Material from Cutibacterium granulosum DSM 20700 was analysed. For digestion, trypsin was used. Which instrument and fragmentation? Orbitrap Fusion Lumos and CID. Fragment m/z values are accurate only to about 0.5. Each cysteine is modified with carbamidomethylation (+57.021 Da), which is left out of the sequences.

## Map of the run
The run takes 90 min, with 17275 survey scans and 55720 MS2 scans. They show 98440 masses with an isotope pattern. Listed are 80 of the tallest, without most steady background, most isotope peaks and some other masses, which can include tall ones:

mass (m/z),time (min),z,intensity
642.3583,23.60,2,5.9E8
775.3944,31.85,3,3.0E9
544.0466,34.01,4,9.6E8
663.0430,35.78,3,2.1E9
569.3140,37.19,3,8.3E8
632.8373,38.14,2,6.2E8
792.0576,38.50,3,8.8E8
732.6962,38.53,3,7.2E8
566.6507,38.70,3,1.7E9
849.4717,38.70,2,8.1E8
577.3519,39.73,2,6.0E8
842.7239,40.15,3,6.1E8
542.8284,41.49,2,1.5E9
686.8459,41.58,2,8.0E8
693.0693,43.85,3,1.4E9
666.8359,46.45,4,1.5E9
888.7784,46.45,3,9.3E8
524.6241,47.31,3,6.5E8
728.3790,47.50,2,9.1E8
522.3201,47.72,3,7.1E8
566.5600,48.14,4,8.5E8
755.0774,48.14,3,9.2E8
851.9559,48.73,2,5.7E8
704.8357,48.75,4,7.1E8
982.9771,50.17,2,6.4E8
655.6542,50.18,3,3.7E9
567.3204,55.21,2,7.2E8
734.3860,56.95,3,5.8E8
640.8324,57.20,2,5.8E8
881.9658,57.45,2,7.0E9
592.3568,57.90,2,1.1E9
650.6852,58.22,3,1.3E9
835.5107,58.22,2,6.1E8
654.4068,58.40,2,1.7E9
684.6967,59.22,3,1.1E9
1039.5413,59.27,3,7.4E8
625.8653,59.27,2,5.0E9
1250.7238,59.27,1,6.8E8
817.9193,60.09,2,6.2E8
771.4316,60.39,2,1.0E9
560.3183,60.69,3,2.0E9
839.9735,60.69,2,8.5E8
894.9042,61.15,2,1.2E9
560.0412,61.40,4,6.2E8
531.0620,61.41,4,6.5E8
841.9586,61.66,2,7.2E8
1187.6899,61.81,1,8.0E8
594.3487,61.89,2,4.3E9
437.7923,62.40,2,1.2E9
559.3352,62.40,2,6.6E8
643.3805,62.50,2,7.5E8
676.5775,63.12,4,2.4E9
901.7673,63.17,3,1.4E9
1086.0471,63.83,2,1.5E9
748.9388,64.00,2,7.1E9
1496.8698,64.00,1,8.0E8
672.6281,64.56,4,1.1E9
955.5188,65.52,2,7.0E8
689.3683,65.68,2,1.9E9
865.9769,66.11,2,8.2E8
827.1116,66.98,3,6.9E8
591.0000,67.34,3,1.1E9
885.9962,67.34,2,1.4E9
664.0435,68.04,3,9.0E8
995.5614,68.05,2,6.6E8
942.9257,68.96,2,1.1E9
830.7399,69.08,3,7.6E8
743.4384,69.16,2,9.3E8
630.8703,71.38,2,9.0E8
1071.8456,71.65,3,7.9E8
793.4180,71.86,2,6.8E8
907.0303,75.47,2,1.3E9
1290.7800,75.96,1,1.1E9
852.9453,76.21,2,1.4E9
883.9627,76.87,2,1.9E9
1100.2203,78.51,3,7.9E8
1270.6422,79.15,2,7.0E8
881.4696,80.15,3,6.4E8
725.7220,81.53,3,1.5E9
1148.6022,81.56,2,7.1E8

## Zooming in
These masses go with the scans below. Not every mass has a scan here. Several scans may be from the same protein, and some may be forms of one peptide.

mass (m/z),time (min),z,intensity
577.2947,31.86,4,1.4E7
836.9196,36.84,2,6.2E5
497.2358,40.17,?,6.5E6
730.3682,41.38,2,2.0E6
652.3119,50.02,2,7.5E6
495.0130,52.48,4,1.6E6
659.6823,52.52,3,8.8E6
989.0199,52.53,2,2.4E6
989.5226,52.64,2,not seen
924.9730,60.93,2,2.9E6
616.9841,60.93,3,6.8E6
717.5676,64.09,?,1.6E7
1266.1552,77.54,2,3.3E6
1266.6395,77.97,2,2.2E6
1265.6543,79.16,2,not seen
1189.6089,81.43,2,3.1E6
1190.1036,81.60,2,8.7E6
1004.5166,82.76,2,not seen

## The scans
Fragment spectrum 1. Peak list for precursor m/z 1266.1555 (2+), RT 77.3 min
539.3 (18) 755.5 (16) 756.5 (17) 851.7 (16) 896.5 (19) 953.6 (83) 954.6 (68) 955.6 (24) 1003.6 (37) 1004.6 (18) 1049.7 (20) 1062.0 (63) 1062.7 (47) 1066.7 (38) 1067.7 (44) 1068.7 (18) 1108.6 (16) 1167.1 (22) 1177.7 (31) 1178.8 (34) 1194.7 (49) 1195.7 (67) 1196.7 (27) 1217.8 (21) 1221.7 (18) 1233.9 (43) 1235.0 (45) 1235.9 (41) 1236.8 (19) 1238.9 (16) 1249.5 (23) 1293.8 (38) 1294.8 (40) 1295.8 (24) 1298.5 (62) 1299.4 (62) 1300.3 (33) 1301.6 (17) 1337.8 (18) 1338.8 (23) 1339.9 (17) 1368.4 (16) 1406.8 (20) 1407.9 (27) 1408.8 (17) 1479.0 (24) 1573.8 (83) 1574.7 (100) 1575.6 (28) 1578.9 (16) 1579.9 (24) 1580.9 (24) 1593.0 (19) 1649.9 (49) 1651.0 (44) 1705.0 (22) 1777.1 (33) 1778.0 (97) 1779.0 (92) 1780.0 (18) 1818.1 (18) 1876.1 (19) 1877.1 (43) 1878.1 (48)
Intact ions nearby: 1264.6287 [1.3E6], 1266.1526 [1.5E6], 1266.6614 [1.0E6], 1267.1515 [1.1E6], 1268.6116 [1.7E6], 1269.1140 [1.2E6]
Top hit: EAANGLVVGAGN(+0.98)ALVQIGSETDFVAK (70%); or EAAN(+0.98)GLVVGAGNALVQIGSETDFVAK (10%); or something unlisted (20%)
Same sequence; the site is what is uncertain.
Source protein: Elongation factor Ts (tsf, U1F3E8), if the peptide is right
Fragment assignments for the leading candidate: {"y8": 896.5, "y9": 953.6, "y10": 1066.7, "y11": 1194.7, "y12": 1293.8, "y13": 1406.8, "y15": 1593.0, "y16": 1649.9, "y18": 1778.0, "y19": 1877.1, "b14": 1238.9, "b15": 1337.8, "b17": 1578.9, "y10-NH3": 1049.7, "y11-NH3": 1177.7, "b6-NH3": 539.3, "b13-NH3": 1108.6, "b14-NH3": 1221.7, "b19-H2O": 1705.0, "y16+i": 1651.0, "y18+i": 1779.0, "y19+i": 1878.1}

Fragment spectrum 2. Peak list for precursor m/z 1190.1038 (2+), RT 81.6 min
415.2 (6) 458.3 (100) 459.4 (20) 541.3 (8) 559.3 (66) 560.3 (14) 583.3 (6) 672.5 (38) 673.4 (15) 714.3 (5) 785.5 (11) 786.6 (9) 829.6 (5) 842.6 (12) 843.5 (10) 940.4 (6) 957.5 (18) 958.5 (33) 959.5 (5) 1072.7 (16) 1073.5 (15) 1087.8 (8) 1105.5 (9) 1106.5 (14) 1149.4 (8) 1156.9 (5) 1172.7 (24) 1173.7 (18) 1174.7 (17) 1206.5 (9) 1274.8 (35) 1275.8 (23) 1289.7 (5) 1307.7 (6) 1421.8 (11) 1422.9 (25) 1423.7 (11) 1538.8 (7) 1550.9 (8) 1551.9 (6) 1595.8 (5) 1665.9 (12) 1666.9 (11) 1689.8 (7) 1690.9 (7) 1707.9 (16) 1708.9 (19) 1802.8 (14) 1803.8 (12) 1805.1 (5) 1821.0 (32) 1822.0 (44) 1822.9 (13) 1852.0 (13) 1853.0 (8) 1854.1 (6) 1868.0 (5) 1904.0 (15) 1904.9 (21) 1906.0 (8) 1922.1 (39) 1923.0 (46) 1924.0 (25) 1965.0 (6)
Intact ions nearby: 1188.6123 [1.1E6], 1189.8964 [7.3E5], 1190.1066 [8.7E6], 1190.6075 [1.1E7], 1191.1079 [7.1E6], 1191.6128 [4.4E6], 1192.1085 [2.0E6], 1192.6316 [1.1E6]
Top hit: DLSVLWDEFTTDN(+0.98)GLLTPTLK (95%)
Source protein: Putative long-chain-fatty-acid--CoA ligase/synthetase (H641_02713, U1FEK8)
Fragment assignments: {"y4": 458.3, "y5": 559.3, "y6": 672.5, "y7": 785.5, "y8": 842.6, "y9": 957.5, "y10": 1072.7, "y12": 1274.8, "y13": 1421.8, "y14": 1550.9, "y15": 1665.9, "y16": 1852.0, "y17": 1965.0, "b4": 415.2, "b6": 714.3, "b7": 829.6, "b8": 958.5, "b9": 1105.5, "b10": 1206.5, "b11": 1307.7, "b12": 1422.9, "b15": 1707.9, "b16": 1821.0, "b17": 1922.1, "b8-H2O": 940.4, "b9-H2O": 1087.8, "b11-H2O": 1289.7, "b15-H2O": 1689.8, "b16-H2O": 1802.8, "b17-H2O": 1904.0, "b17-NH3": 1904.9, "y4+i": 459.4, "y5+i": 560.3, "y6+i": 673.4, "b8+i": 959.5, "y12+i": 1275.8, "b12+i": 1423.7, "y14+i": 1551.9, "y15+i": 1666.9, "b15+i": 1708.9, "b16-H2O+i": 1803.8, "b16+i": 1822.0, "y16+i": 1853.0, "b17-NH3+i": 1906.0, "b17+i": 1923.0}

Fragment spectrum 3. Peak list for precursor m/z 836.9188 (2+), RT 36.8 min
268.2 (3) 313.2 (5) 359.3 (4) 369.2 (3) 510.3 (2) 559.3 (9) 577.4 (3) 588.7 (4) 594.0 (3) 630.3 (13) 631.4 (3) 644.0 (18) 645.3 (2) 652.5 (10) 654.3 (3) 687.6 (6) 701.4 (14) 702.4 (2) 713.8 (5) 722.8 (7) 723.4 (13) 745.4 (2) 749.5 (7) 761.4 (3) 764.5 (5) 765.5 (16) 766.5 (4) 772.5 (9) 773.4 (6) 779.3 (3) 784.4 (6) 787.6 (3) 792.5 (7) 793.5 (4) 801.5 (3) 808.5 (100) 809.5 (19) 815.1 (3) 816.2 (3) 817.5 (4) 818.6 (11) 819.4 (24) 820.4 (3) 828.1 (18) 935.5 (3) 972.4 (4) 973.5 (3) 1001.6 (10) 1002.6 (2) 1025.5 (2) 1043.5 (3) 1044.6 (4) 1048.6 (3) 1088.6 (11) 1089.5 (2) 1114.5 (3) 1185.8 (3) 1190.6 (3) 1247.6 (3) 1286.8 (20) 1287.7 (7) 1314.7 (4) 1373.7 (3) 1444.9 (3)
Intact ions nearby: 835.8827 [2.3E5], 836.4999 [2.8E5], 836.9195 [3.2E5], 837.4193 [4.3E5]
Top hit: TKETQISYSM(+15.99)ELAR (90%)
Source protein: Membrane protein (H641_07957, U1F864)
Fragment assignments: {"y8": 972.4, "b6": 701.4, "prec-H2O²⁺": 828.1, "b6+i": 702.4}

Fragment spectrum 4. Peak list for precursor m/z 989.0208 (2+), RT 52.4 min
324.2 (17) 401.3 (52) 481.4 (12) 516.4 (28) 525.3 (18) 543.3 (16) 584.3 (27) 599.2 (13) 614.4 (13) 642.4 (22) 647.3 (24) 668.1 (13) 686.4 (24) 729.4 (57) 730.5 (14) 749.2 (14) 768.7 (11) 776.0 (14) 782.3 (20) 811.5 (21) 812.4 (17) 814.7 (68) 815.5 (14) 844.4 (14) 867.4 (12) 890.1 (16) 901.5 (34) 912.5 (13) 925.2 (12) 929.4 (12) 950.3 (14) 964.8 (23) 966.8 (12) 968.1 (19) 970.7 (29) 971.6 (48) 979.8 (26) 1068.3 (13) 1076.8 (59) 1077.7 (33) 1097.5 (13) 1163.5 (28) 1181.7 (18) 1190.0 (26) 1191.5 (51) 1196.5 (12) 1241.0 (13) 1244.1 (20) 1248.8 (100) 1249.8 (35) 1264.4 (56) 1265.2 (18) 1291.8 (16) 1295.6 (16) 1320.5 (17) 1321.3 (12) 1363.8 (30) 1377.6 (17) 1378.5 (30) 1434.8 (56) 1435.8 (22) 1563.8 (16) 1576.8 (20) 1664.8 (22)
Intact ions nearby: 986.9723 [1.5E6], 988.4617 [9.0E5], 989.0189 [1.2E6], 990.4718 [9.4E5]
Top hit: KALTEADGDFDKAVDLLR (99%)
Source protein: Elongation factor Ts (tsf, U1F3E8)
Fragment assignments: {"y3": 401.3, "y4": 516.4, "y6": 686.4, "y7": 814.7, "y9": 1076.8, "y11": 1248.8, "y12": 1363.8, "y13": 1434.8, "y14": 1563.8, "y15": 1664.8, "y17²⁺": 925.2, "b5": 543.3, "b6": 614.4, "b7": 729.4, "b9": 901.5, "b11": 1163.5, "b12": 1291.8, "b15": 1576.8, "y8-NH3": 912.5, "b5-H2O": 525.3, "b7+i": 730.5, "y7+i": 815.5, "y9+i": 1077.7, "y11+i": 1249.8, "y13+i": 1435.8}

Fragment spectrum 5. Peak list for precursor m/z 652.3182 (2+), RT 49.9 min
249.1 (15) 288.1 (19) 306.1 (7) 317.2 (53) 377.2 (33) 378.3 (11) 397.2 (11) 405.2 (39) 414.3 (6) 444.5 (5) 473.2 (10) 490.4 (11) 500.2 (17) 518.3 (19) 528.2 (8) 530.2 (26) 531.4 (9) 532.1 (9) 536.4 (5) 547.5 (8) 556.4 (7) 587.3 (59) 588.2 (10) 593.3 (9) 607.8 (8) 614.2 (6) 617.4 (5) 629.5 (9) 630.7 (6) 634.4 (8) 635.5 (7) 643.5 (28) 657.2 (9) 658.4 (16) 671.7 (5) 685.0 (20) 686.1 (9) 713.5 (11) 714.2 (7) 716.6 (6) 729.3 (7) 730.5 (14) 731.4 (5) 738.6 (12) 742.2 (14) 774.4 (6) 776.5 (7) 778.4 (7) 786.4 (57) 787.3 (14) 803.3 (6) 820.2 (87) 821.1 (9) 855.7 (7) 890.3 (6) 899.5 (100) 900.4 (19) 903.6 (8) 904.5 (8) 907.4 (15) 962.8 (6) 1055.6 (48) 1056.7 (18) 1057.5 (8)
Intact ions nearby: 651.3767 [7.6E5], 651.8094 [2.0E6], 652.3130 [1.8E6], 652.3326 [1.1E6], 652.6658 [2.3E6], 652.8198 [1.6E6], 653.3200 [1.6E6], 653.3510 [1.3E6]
Top hit: FTGVIEEMYSK (99%)
Source protein: Putative long-chain-fatty-acid--CoA ligase/synthetase (H641_02713, U1FEK8)
Fragment assignments: {"y3": 397.2, "y4": 528.2, "y5": 657.2, "y6": 786.4, "y7": 899.5, "y9": 1055.6, "b2": 249.1, "b3": 306.1, "b4": 405.2, "b5": 518.3, "b7": 776.5, "b8": 907.4, "b3-H2O": 288.1, "a4": 377.2, "prec-H2O²⁺": 643.5, "y6+i": 787.3, "y7+i": 900.4, "y9+i": 1056.7}

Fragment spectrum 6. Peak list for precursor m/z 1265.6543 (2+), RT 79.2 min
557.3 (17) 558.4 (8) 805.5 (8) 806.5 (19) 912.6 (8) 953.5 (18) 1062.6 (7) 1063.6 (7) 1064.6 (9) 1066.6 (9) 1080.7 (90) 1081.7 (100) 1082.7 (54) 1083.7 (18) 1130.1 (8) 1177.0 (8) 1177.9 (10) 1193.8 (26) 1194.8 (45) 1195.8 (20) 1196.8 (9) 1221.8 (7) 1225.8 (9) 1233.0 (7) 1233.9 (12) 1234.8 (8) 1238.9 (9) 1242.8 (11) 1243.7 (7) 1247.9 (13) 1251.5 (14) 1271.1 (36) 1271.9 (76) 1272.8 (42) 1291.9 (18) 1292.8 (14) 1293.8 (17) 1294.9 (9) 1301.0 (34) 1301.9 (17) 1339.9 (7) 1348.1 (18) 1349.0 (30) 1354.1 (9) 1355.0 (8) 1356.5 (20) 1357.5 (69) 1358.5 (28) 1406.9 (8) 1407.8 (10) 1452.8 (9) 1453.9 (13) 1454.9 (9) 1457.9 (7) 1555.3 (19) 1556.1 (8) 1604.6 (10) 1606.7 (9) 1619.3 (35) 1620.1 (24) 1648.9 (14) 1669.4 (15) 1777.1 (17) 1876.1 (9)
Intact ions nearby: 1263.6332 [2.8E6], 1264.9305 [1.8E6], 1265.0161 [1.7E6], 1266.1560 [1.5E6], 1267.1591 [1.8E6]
Top hit: EAANGLVVGAGNALVQIGSETDFVAK (70%); or something unlisted (30%)
Source protein: Elongation factor Ts (tsf, U1F3E8), if the peptide is right
Fragment assignments: {"y9": 953.5, "y10": 1066.6, "y11": 1194.8, "y12": 1293.8, "y13": 1406.9, "y16": 1648.9, "y18": 1777.1, "y19": 1876.1, "y23²⁺": 1130.1, "y11+i": 1195.8, "y12+i": 1294.9}

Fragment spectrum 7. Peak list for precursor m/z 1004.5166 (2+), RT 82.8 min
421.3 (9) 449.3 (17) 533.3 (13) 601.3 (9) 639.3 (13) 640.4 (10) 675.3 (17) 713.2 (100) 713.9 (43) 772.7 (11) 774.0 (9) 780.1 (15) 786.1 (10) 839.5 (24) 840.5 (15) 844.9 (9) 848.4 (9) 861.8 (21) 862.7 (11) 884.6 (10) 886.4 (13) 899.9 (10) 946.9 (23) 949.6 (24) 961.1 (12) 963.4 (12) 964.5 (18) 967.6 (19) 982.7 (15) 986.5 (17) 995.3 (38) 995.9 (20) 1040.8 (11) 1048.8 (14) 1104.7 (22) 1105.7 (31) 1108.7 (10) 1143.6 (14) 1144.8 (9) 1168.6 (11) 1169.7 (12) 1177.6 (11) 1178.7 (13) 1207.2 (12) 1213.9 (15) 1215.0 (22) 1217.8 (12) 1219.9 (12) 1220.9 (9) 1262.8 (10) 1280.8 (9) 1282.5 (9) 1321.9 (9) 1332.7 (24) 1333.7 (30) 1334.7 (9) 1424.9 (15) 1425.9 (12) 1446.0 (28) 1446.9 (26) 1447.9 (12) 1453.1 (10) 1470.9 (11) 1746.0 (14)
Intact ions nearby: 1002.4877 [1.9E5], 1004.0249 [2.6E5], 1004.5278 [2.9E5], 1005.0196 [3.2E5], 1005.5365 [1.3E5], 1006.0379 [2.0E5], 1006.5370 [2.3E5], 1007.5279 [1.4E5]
Top hit: no confident match

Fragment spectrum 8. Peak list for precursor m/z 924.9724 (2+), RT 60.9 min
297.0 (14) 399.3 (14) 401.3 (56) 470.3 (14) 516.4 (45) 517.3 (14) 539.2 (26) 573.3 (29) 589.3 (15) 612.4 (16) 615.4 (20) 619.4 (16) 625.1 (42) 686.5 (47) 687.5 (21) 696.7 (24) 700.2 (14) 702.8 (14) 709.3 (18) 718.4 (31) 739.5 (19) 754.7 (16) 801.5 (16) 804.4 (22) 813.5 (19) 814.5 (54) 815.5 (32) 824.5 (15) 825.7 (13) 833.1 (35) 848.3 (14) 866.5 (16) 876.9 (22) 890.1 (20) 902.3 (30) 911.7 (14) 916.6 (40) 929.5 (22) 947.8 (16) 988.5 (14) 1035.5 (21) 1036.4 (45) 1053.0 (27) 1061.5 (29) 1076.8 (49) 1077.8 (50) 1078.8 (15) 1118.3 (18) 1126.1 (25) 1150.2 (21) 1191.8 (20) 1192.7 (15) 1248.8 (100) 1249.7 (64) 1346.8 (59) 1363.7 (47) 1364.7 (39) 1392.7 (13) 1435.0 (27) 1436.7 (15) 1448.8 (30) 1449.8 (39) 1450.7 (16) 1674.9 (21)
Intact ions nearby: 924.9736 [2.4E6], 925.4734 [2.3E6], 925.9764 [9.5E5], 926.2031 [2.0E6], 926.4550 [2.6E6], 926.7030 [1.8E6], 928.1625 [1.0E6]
Compared with scan 4, the neutral mass is about 128.10 Da lighter. Recurring here: that scan's y3, y4, y6, y7, y9, y11, y12 and y13. Shifted by that mass: that scan's b11 to 1035.5 (b10 here), b15 to 1448.8 (b14 here).
Top hit: ALTEADGDFDKAVDLLR (99%)
Source protein: Elongation factor Ts (tsf, U1F3E8)
Fragment assignments: {"y3": 401.3, "y4": 516.4, "y5": 615.4, "y6": 686.5, "y7": 814.5, "y8": 929.5, "y9": 1076.8, "y9²⁺": 539.2, "y10": 1191.8, "y11": 1248.8, "y11²⁺": 625.1, "y12": 1363.7, "y13": 1435.0, "y15²⁺": 833.1, "b10": 1035.5, "b14": 1448.8, "b16": 1674.9, "y8-H2O": 911.7, "a6": 573.3, "y4+i": 517.3, "y6+i": 687.5, "y7+i": 815.5, "y10+i": 1192.7, "y11+i": 1249.7, "y12+i": 1364.7}

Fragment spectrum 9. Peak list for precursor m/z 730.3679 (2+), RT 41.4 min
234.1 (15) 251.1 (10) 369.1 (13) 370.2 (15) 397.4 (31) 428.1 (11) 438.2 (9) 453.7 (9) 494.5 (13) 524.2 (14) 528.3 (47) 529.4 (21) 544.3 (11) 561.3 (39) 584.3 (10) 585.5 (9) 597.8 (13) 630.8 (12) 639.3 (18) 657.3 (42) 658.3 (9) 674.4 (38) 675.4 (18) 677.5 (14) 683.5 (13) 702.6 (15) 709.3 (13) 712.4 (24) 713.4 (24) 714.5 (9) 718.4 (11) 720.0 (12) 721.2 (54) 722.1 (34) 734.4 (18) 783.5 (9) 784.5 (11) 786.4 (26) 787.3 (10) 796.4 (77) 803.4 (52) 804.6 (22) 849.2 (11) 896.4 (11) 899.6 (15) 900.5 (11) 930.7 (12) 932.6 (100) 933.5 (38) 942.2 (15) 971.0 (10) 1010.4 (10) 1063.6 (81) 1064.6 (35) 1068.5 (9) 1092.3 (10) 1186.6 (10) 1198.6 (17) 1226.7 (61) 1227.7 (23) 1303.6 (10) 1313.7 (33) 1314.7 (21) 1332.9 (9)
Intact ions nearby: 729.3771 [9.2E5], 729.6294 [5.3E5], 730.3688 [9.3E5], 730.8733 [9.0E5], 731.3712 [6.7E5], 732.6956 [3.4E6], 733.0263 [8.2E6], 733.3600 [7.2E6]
Compared with scan 5, the neutral mass is about 156.10 Da heavier. The peaks in common include that scan's y3, y4, y5, y6 and y7. Shifted by that mass: that scan's b4 to 561.3 (b5 here), b5 to 674.4 (b6 here), b7 to 932.6 (b8 here), b8 to 1063.6 (b9 here).
Top hit: RFTGVIEEMYSK (99%)
Source protein: Putative long-chain-fatty-acid--CoA ligase/synthetase (H641_02713, U1FEK8)
Fragment assignments: {"y2": 234.1, "y3": 397.4, "y4": 528.3, "y5": 657.3, "y6": 786.4, "y7": 899.6, "y11": 1303.6, "b5": 561.3, "b6": 674.4, "b7": 803.4, "b8": 932.6, "b9": 1063.6, "b10": 1226.7, "b11": 1313.7, "b5-NH3": 544.3, "prec-H2O²⁺": 721.2, "y4+i": 529.4, "y5+i": 658.3, "b6+i": 675.4, "y6+i": 787.3, "b7+i": 804.6, "y7+i": 900.5, "b8+i": 933.5, "b9+i": 1064.6, "b10+i": 1227.7, "b11+i": 1314.7}

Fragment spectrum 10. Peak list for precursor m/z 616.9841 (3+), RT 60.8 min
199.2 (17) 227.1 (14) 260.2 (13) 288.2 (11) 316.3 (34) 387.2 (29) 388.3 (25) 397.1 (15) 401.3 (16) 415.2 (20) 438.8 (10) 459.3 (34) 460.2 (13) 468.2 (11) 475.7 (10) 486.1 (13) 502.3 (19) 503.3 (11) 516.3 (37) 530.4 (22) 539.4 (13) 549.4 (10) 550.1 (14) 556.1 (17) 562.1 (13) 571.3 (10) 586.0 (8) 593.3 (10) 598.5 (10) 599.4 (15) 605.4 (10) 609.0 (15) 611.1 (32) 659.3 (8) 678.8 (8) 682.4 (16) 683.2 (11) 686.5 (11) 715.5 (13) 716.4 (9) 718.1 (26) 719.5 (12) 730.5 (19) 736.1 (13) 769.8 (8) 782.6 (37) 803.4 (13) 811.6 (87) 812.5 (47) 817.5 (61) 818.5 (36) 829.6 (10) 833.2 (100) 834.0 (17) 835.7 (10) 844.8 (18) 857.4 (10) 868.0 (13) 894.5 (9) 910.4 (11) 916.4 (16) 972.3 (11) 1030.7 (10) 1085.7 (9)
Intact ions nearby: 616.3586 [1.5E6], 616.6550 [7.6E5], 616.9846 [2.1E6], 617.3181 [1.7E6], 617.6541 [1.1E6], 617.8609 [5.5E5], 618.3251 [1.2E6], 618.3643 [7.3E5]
The same neutral mass as scan 8, in a different charge state and at about the same time. Recurring here: that scan's y3, y4, y6 and y15²⁺.
Top hit: ALTEADGDFDKAVDLLR (99%)
Source protein: Elongation factor Ts (tsf, U1F3E8)
Fragment assignments: {"y2": 288.2, "y3": 401.3, "y4": 516.3, "y6": 686.5, "y12²⁺": 682.4, "y13²⁺": 718.1, "y14²⁺": 782.6, "y15²⁺": 833.2, "b4": 415.2, "b5": 486.1, "b5-H2O": 468.2, "b8²⁺ or a4": 387.2, "prec-H2O³⁺": 611.1}

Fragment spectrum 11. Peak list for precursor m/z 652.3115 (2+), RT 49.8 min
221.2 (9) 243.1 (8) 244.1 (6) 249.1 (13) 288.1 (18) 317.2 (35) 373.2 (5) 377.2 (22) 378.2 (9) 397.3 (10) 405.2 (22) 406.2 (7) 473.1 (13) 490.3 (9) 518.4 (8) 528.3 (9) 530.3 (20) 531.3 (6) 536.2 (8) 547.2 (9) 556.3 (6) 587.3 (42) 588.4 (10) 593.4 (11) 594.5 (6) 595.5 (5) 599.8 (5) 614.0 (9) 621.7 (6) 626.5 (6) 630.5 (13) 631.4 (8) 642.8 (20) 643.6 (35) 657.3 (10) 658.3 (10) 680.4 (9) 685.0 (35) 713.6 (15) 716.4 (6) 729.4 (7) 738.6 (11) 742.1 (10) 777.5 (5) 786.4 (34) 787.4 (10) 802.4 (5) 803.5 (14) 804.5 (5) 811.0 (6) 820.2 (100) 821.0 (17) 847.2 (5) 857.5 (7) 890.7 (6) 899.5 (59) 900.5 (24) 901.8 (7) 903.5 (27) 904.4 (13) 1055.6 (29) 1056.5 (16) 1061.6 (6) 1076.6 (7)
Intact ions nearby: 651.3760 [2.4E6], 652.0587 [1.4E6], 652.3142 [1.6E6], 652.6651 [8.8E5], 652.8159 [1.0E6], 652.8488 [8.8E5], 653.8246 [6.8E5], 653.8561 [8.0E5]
Same precursor as scan 5 and at about the same time. Recurring here: that scan's b4, b5, y3, y4, y5, y6, y7 and y9.
Top hit: FTGVIEEMYSK (90%)
Source protein: Putative long-chain-fatty-acid--CoA ligase/synthetase (H641_02713, U1FEK8)
Fragment assignments: {"y3": 397.3, "y4": 528.3, "y5": 657.3, "y6": 786.4, "y7": 899.5, "y9": 1055.6, "b2": 249.1, "b4": 405.2, "b5": 518.4, "b3-H2O": 288.1, "a2": 221.2, "a5": 490.3, "prec-H2O²⁺": 643.6, "b4+i": 406.2, "y6+i": 787.4, "y7+i": 900.5, "y9+i": 1056.5}

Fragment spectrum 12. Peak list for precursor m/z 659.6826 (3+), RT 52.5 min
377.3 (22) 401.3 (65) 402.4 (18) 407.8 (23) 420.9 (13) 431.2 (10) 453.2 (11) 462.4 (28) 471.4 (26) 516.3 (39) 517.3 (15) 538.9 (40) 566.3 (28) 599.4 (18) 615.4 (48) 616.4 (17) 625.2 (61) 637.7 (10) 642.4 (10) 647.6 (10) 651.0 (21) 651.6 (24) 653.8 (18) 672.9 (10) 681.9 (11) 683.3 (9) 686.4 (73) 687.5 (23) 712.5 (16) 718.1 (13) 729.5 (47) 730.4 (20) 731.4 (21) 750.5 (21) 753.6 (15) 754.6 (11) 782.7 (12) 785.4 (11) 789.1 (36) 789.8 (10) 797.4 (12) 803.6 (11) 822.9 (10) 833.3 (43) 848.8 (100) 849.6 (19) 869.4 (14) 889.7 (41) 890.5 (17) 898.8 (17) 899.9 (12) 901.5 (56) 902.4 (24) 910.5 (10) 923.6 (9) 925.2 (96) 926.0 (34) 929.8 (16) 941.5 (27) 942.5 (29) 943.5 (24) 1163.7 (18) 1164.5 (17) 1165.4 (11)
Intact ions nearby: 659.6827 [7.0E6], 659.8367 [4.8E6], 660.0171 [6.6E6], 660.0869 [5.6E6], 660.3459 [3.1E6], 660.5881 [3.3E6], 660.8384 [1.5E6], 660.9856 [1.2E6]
The same neutral mass as scan 4, in a different charge state and at about the same time. Shared peaks include that scan's b7, b9, y3, y4, y6 and y17²⁺.
Top hit: KALTEADGDFDKAVDLLR (99%)
Source protein: Elongation factor Ts (tsf, U1F3E8)
Fragment assignments: {"y3": 401.3, "y4": 516.3, "y5": 615.4, "y6": 686.4, "y7²⁺": 407.8, "y9²⁺": 538.9, "y11²⁺": 625.2, "y13²⁺": 718.1, "y14²⁺": 782.7, "y15²⁺": 833.3, "y16²⁺": 889.7, "y17²⁺": 925.2, "b7": 729.5, "b9": 901.5, "b13²⁺": 681.9, "b14²⁺": 731.4, "b15²⁺": 789.1, "prec-H2O³⁺": 653.8, "y3+i": 402.4, "y4+i": 517.3, "y5+i": 616.4, "y6+i": 687.5, "b7+i": 730.4, "b9+i": 902.4}

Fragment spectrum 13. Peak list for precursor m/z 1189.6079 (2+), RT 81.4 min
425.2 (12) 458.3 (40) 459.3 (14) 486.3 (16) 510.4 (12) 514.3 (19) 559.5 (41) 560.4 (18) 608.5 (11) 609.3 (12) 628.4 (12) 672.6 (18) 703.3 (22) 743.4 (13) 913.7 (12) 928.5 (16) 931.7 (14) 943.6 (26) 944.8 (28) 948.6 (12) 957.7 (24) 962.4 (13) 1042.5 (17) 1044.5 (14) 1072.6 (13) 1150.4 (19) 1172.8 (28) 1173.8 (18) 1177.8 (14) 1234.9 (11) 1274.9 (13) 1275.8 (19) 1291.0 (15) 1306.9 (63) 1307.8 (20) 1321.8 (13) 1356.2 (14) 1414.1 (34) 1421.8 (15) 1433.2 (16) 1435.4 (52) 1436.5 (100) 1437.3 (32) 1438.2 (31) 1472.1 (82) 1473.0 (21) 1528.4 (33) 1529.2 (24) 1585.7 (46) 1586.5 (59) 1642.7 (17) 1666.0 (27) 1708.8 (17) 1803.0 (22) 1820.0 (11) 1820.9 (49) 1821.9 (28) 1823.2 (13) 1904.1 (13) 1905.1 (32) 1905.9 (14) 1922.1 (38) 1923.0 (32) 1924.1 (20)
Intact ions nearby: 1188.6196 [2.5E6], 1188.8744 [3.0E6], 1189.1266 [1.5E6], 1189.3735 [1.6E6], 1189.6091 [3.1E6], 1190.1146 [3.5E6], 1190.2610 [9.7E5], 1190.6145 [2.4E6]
Top hit: DLSVLWDEFTTDNGLLTPTLK (45%); or something unlisted (55%)
Source protein: Putative long-chain-fatty-acid--CoA ligase/synthetase (H641_02713, U1FEK8), if the peptide is right
Fragment assignments: {"y4": 458.3, "y5": 559.5, "y6": 672.6, "y11": 1172.8, "b16": 1820.0, "b5-H2O": 510.4, "b16-NH3": 1803.0, "b17-NH3": 1904.1, "y4+i": 459.3, "y5+i": 560.4, "y11+i": 1173.8}

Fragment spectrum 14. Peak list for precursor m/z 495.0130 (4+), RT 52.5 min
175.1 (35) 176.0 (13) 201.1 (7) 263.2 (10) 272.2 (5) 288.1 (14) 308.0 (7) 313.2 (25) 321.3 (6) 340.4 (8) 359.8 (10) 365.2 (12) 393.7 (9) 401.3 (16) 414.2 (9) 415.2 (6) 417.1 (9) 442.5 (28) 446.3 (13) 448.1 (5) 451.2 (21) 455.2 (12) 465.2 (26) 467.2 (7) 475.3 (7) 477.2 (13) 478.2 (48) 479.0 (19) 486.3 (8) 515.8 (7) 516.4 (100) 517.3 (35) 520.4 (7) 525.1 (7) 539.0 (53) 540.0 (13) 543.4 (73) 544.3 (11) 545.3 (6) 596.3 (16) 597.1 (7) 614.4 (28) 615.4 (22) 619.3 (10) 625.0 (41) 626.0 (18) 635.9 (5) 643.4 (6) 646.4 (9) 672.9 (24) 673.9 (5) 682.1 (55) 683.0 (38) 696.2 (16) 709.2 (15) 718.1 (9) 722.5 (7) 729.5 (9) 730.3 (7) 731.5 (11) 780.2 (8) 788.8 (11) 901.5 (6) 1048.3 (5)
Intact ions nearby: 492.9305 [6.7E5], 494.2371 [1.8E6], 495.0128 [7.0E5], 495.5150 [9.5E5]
The same neutral mass as scan 12, in a different charge state and at about the same time. The peaks in common include scan 12's b14²⁺, b15²⁺, y3, y4, y5, y9²⁺, y11²⁺ and y13²⁺.
Top hit: KALTEADGDFDKAVDLLR (99%)
Source protein: Elongation factor Ts (tsf, U1F3E8)
Fragment assignments: {"y1": 175.1, "y2": 288.1, "y3": 401.3, "y3²⁺": 201.1, "y4": 516.4, "y5": 615.4, "y9²⁺": 539.0, "y9³⁺": 359.8, "y11²⁺": 625.0, "y11³⁺": 417.1, "y13²⁺": 718.1, "b3": 313.2, "b4": 414.2, "b5": 543.4, "b5²⁺": 272.2, "b6": 614.4, "b7": 729.5, "b7²⁺": 365.2, "b8²⁺": 393.7, "b9": 901.5, "b9²⁺": 451.2, "b12²⁺": 646.4, "b13²⁺": 682.1, "b14²⁺": 731.5, "b15²⁺": 788.8, "b9-H2O²⁺": 442.5, "b10-H2O²⁺": 515.8, "b13-H2O²⁺": 672.9, "b14-H2O²⁺": 722.5, "b13³⁺ or y12³⁺": 455.2, "y10²⁺ or b6-H2O": 596.3, "y4+i": 517.3, "b5+i": 544.3}

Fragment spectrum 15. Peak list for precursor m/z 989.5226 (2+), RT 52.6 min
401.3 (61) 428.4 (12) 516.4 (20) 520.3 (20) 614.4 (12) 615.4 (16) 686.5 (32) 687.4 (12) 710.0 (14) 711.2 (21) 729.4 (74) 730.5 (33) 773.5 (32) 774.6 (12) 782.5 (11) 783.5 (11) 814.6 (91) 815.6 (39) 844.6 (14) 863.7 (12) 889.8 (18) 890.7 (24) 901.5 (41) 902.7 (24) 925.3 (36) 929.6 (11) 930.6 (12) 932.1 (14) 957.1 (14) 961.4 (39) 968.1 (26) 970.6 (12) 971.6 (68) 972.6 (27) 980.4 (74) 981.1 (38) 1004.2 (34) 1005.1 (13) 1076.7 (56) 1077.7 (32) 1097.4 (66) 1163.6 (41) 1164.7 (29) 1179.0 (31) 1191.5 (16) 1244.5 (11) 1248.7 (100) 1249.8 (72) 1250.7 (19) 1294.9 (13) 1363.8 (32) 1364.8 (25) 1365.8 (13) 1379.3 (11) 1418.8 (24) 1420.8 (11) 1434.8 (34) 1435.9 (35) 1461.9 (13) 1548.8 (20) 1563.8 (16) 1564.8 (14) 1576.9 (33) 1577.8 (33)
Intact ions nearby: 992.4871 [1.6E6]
Top hit: KALTEADGDFDKAVDLLR with an M+1 precursor (99%)
Source protein: Elongation factor Ts (tsf, U1F3E8)
Fragment assignments: {"y3": 401.3, "y4": 516.4, "y5": 615.4, "y6": 686.5, "y7": 814.6, "y8": 929.6, "y9": 1076.7, "y11": 1248.7, "y12": 1363.8, "y13": 1434.8, "y14": 1563.8, "y14²⁺": 782.5, "y17²⁺": 925.3, "b6": 614.4, "b7": 729.4, "b9": 901.5, "b11": 1163.6, "b14": 1461.9, "b15": 1576.9, "a15": 1548.8, "prec-H2O²⁺": 980.4, "y6+i": 687.4, "b7+i": 730.5, "y7+i": 815.6, "b9+i": 902.7, "y9+i": 1077.7, "b11+i": 1164.7, "y11+i": 1249.8, "y12+i": 1364.8, "y13+i": 1435.9, "y14+i": 1564.8, "b15+i": 1577.8}

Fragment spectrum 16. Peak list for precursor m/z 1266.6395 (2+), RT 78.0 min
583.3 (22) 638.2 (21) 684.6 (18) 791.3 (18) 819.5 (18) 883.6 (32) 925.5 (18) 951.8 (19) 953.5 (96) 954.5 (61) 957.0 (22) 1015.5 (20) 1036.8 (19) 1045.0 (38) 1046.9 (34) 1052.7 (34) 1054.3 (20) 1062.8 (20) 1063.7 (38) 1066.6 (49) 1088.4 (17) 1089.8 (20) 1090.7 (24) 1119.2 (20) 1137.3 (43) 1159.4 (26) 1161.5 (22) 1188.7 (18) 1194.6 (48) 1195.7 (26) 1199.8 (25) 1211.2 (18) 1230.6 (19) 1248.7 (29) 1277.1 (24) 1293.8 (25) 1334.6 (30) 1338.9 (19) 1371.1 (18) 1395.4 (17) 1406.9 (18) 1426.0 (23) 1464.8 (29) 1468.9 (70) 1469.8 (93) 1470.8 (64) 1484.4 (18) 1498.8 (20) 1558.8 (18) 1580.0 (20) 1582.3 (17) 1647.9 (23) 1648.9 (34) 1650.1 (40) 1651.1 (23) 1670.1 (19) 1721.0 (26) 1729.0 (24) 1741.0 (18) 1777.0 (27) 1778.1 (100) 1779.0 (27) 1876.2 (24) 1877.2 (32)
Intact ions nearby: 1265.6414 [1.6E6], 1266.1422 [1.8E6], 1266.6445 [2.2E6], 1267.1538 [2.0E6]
Top hit: EAAN(+0.98)GLVVGAGN(+0.98)ALVQIGSETDFVAK (60%); or something unlisted (40%)
Source protein: Elongation factor Ts (tsf, U1F3E8), if the peptide is right
Fragment assignments: {"y9": 953.5, "y10": 1066.6, "y11": 1194.6, "y12": 1293.8, "y13": 1406.9, "y16": 1650.1, "y17": 1721.0, "y18": 1778.1, "y19": 1877.2, "b10": 883.6, "b15": 1338.9, "b17": 1580.0, "y9+i": 954.5, "y11+i": 1195.7, "y16+i": 1651.1, "y18+i": 1779.0}

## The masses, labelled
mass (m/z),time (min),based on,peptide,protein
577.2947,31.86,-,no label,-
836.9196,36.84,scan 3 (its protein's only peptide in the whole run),TKETQISYSM(+15.99)ELAR,Membrane protein (U1F864) (rests on one peptide)
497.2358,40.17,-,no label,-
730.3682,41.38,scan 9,RFTGVIEEMYSK,Putative long-chain-fatty-acid--CoA ligase/synthetase (U1FEK8)
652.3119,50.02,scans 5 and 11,FTGVIEEMYSK,Putative long-chain-fatty-acid--CoA ligase/synthetase (U1FEK8)
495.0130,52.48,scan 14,KALTEADGDFDKAVDLLR,tsf
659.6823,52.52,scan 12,KALTEADGDFDKAVDLLR,tsf
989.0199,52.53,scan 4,KALTEADGDFDKAVDLLR,tsf
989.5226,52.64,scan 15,KALTEADGDFDKAVDLLR with an M+1 precursor,tsf
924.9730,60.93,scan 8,ALTEADGDFDKAVDLLR,tsf
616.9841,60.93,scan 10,ALTEADGDFDKAVDLLR,tsf
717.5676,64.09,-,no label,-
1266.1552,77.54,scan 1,EAANGLVVGAGN(+0.98)ALVQIGSETDFVAK (uncertain),"tsf, if the peptide is right"
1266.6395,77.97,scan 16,EAAN(+0.98)GLVVGAGN(+0.98)ALVQIGSETDFVAK (uncertain),"tsf, if the peptide is right"
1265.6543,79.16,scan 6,EAANGLVVGAGNALVQIGSETDFVAK (uncertain),"tsf, if the peptide is right"
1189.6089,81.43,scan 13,DLSVLWDEFTTDNGLLTPTLK (only a guess),"Putative long-chain-fatty-acid--CoA ligase/synthetase (U1FEK8), if the peptide is right"
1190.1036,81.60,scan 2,DLSVLWDEFTTDN(+0.98)GLLTPTLK,Putative long-chain-fatty-acid--CoA ligase/synthetase (U1FEK8)
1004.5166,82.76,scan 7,no label,-

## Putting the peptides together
- Scans 2, 5, 9 and 11: 3 peptides of Putative long-chain-fatty-acid--CoA ligase/synthetase (H641_02713, U1FEK8). These scans cover residues 50-70 and 79-90 of its 119 residues. Scan 13 may belong here too.
- Scans 4, 8, 10, 12, 14 and 15: 2 peptides of Elongation factor Ts (tsf, U1F3E8). These scans cover residues 24-41 of its 270 residues. Scans 1, 6 and 16 may belong here too.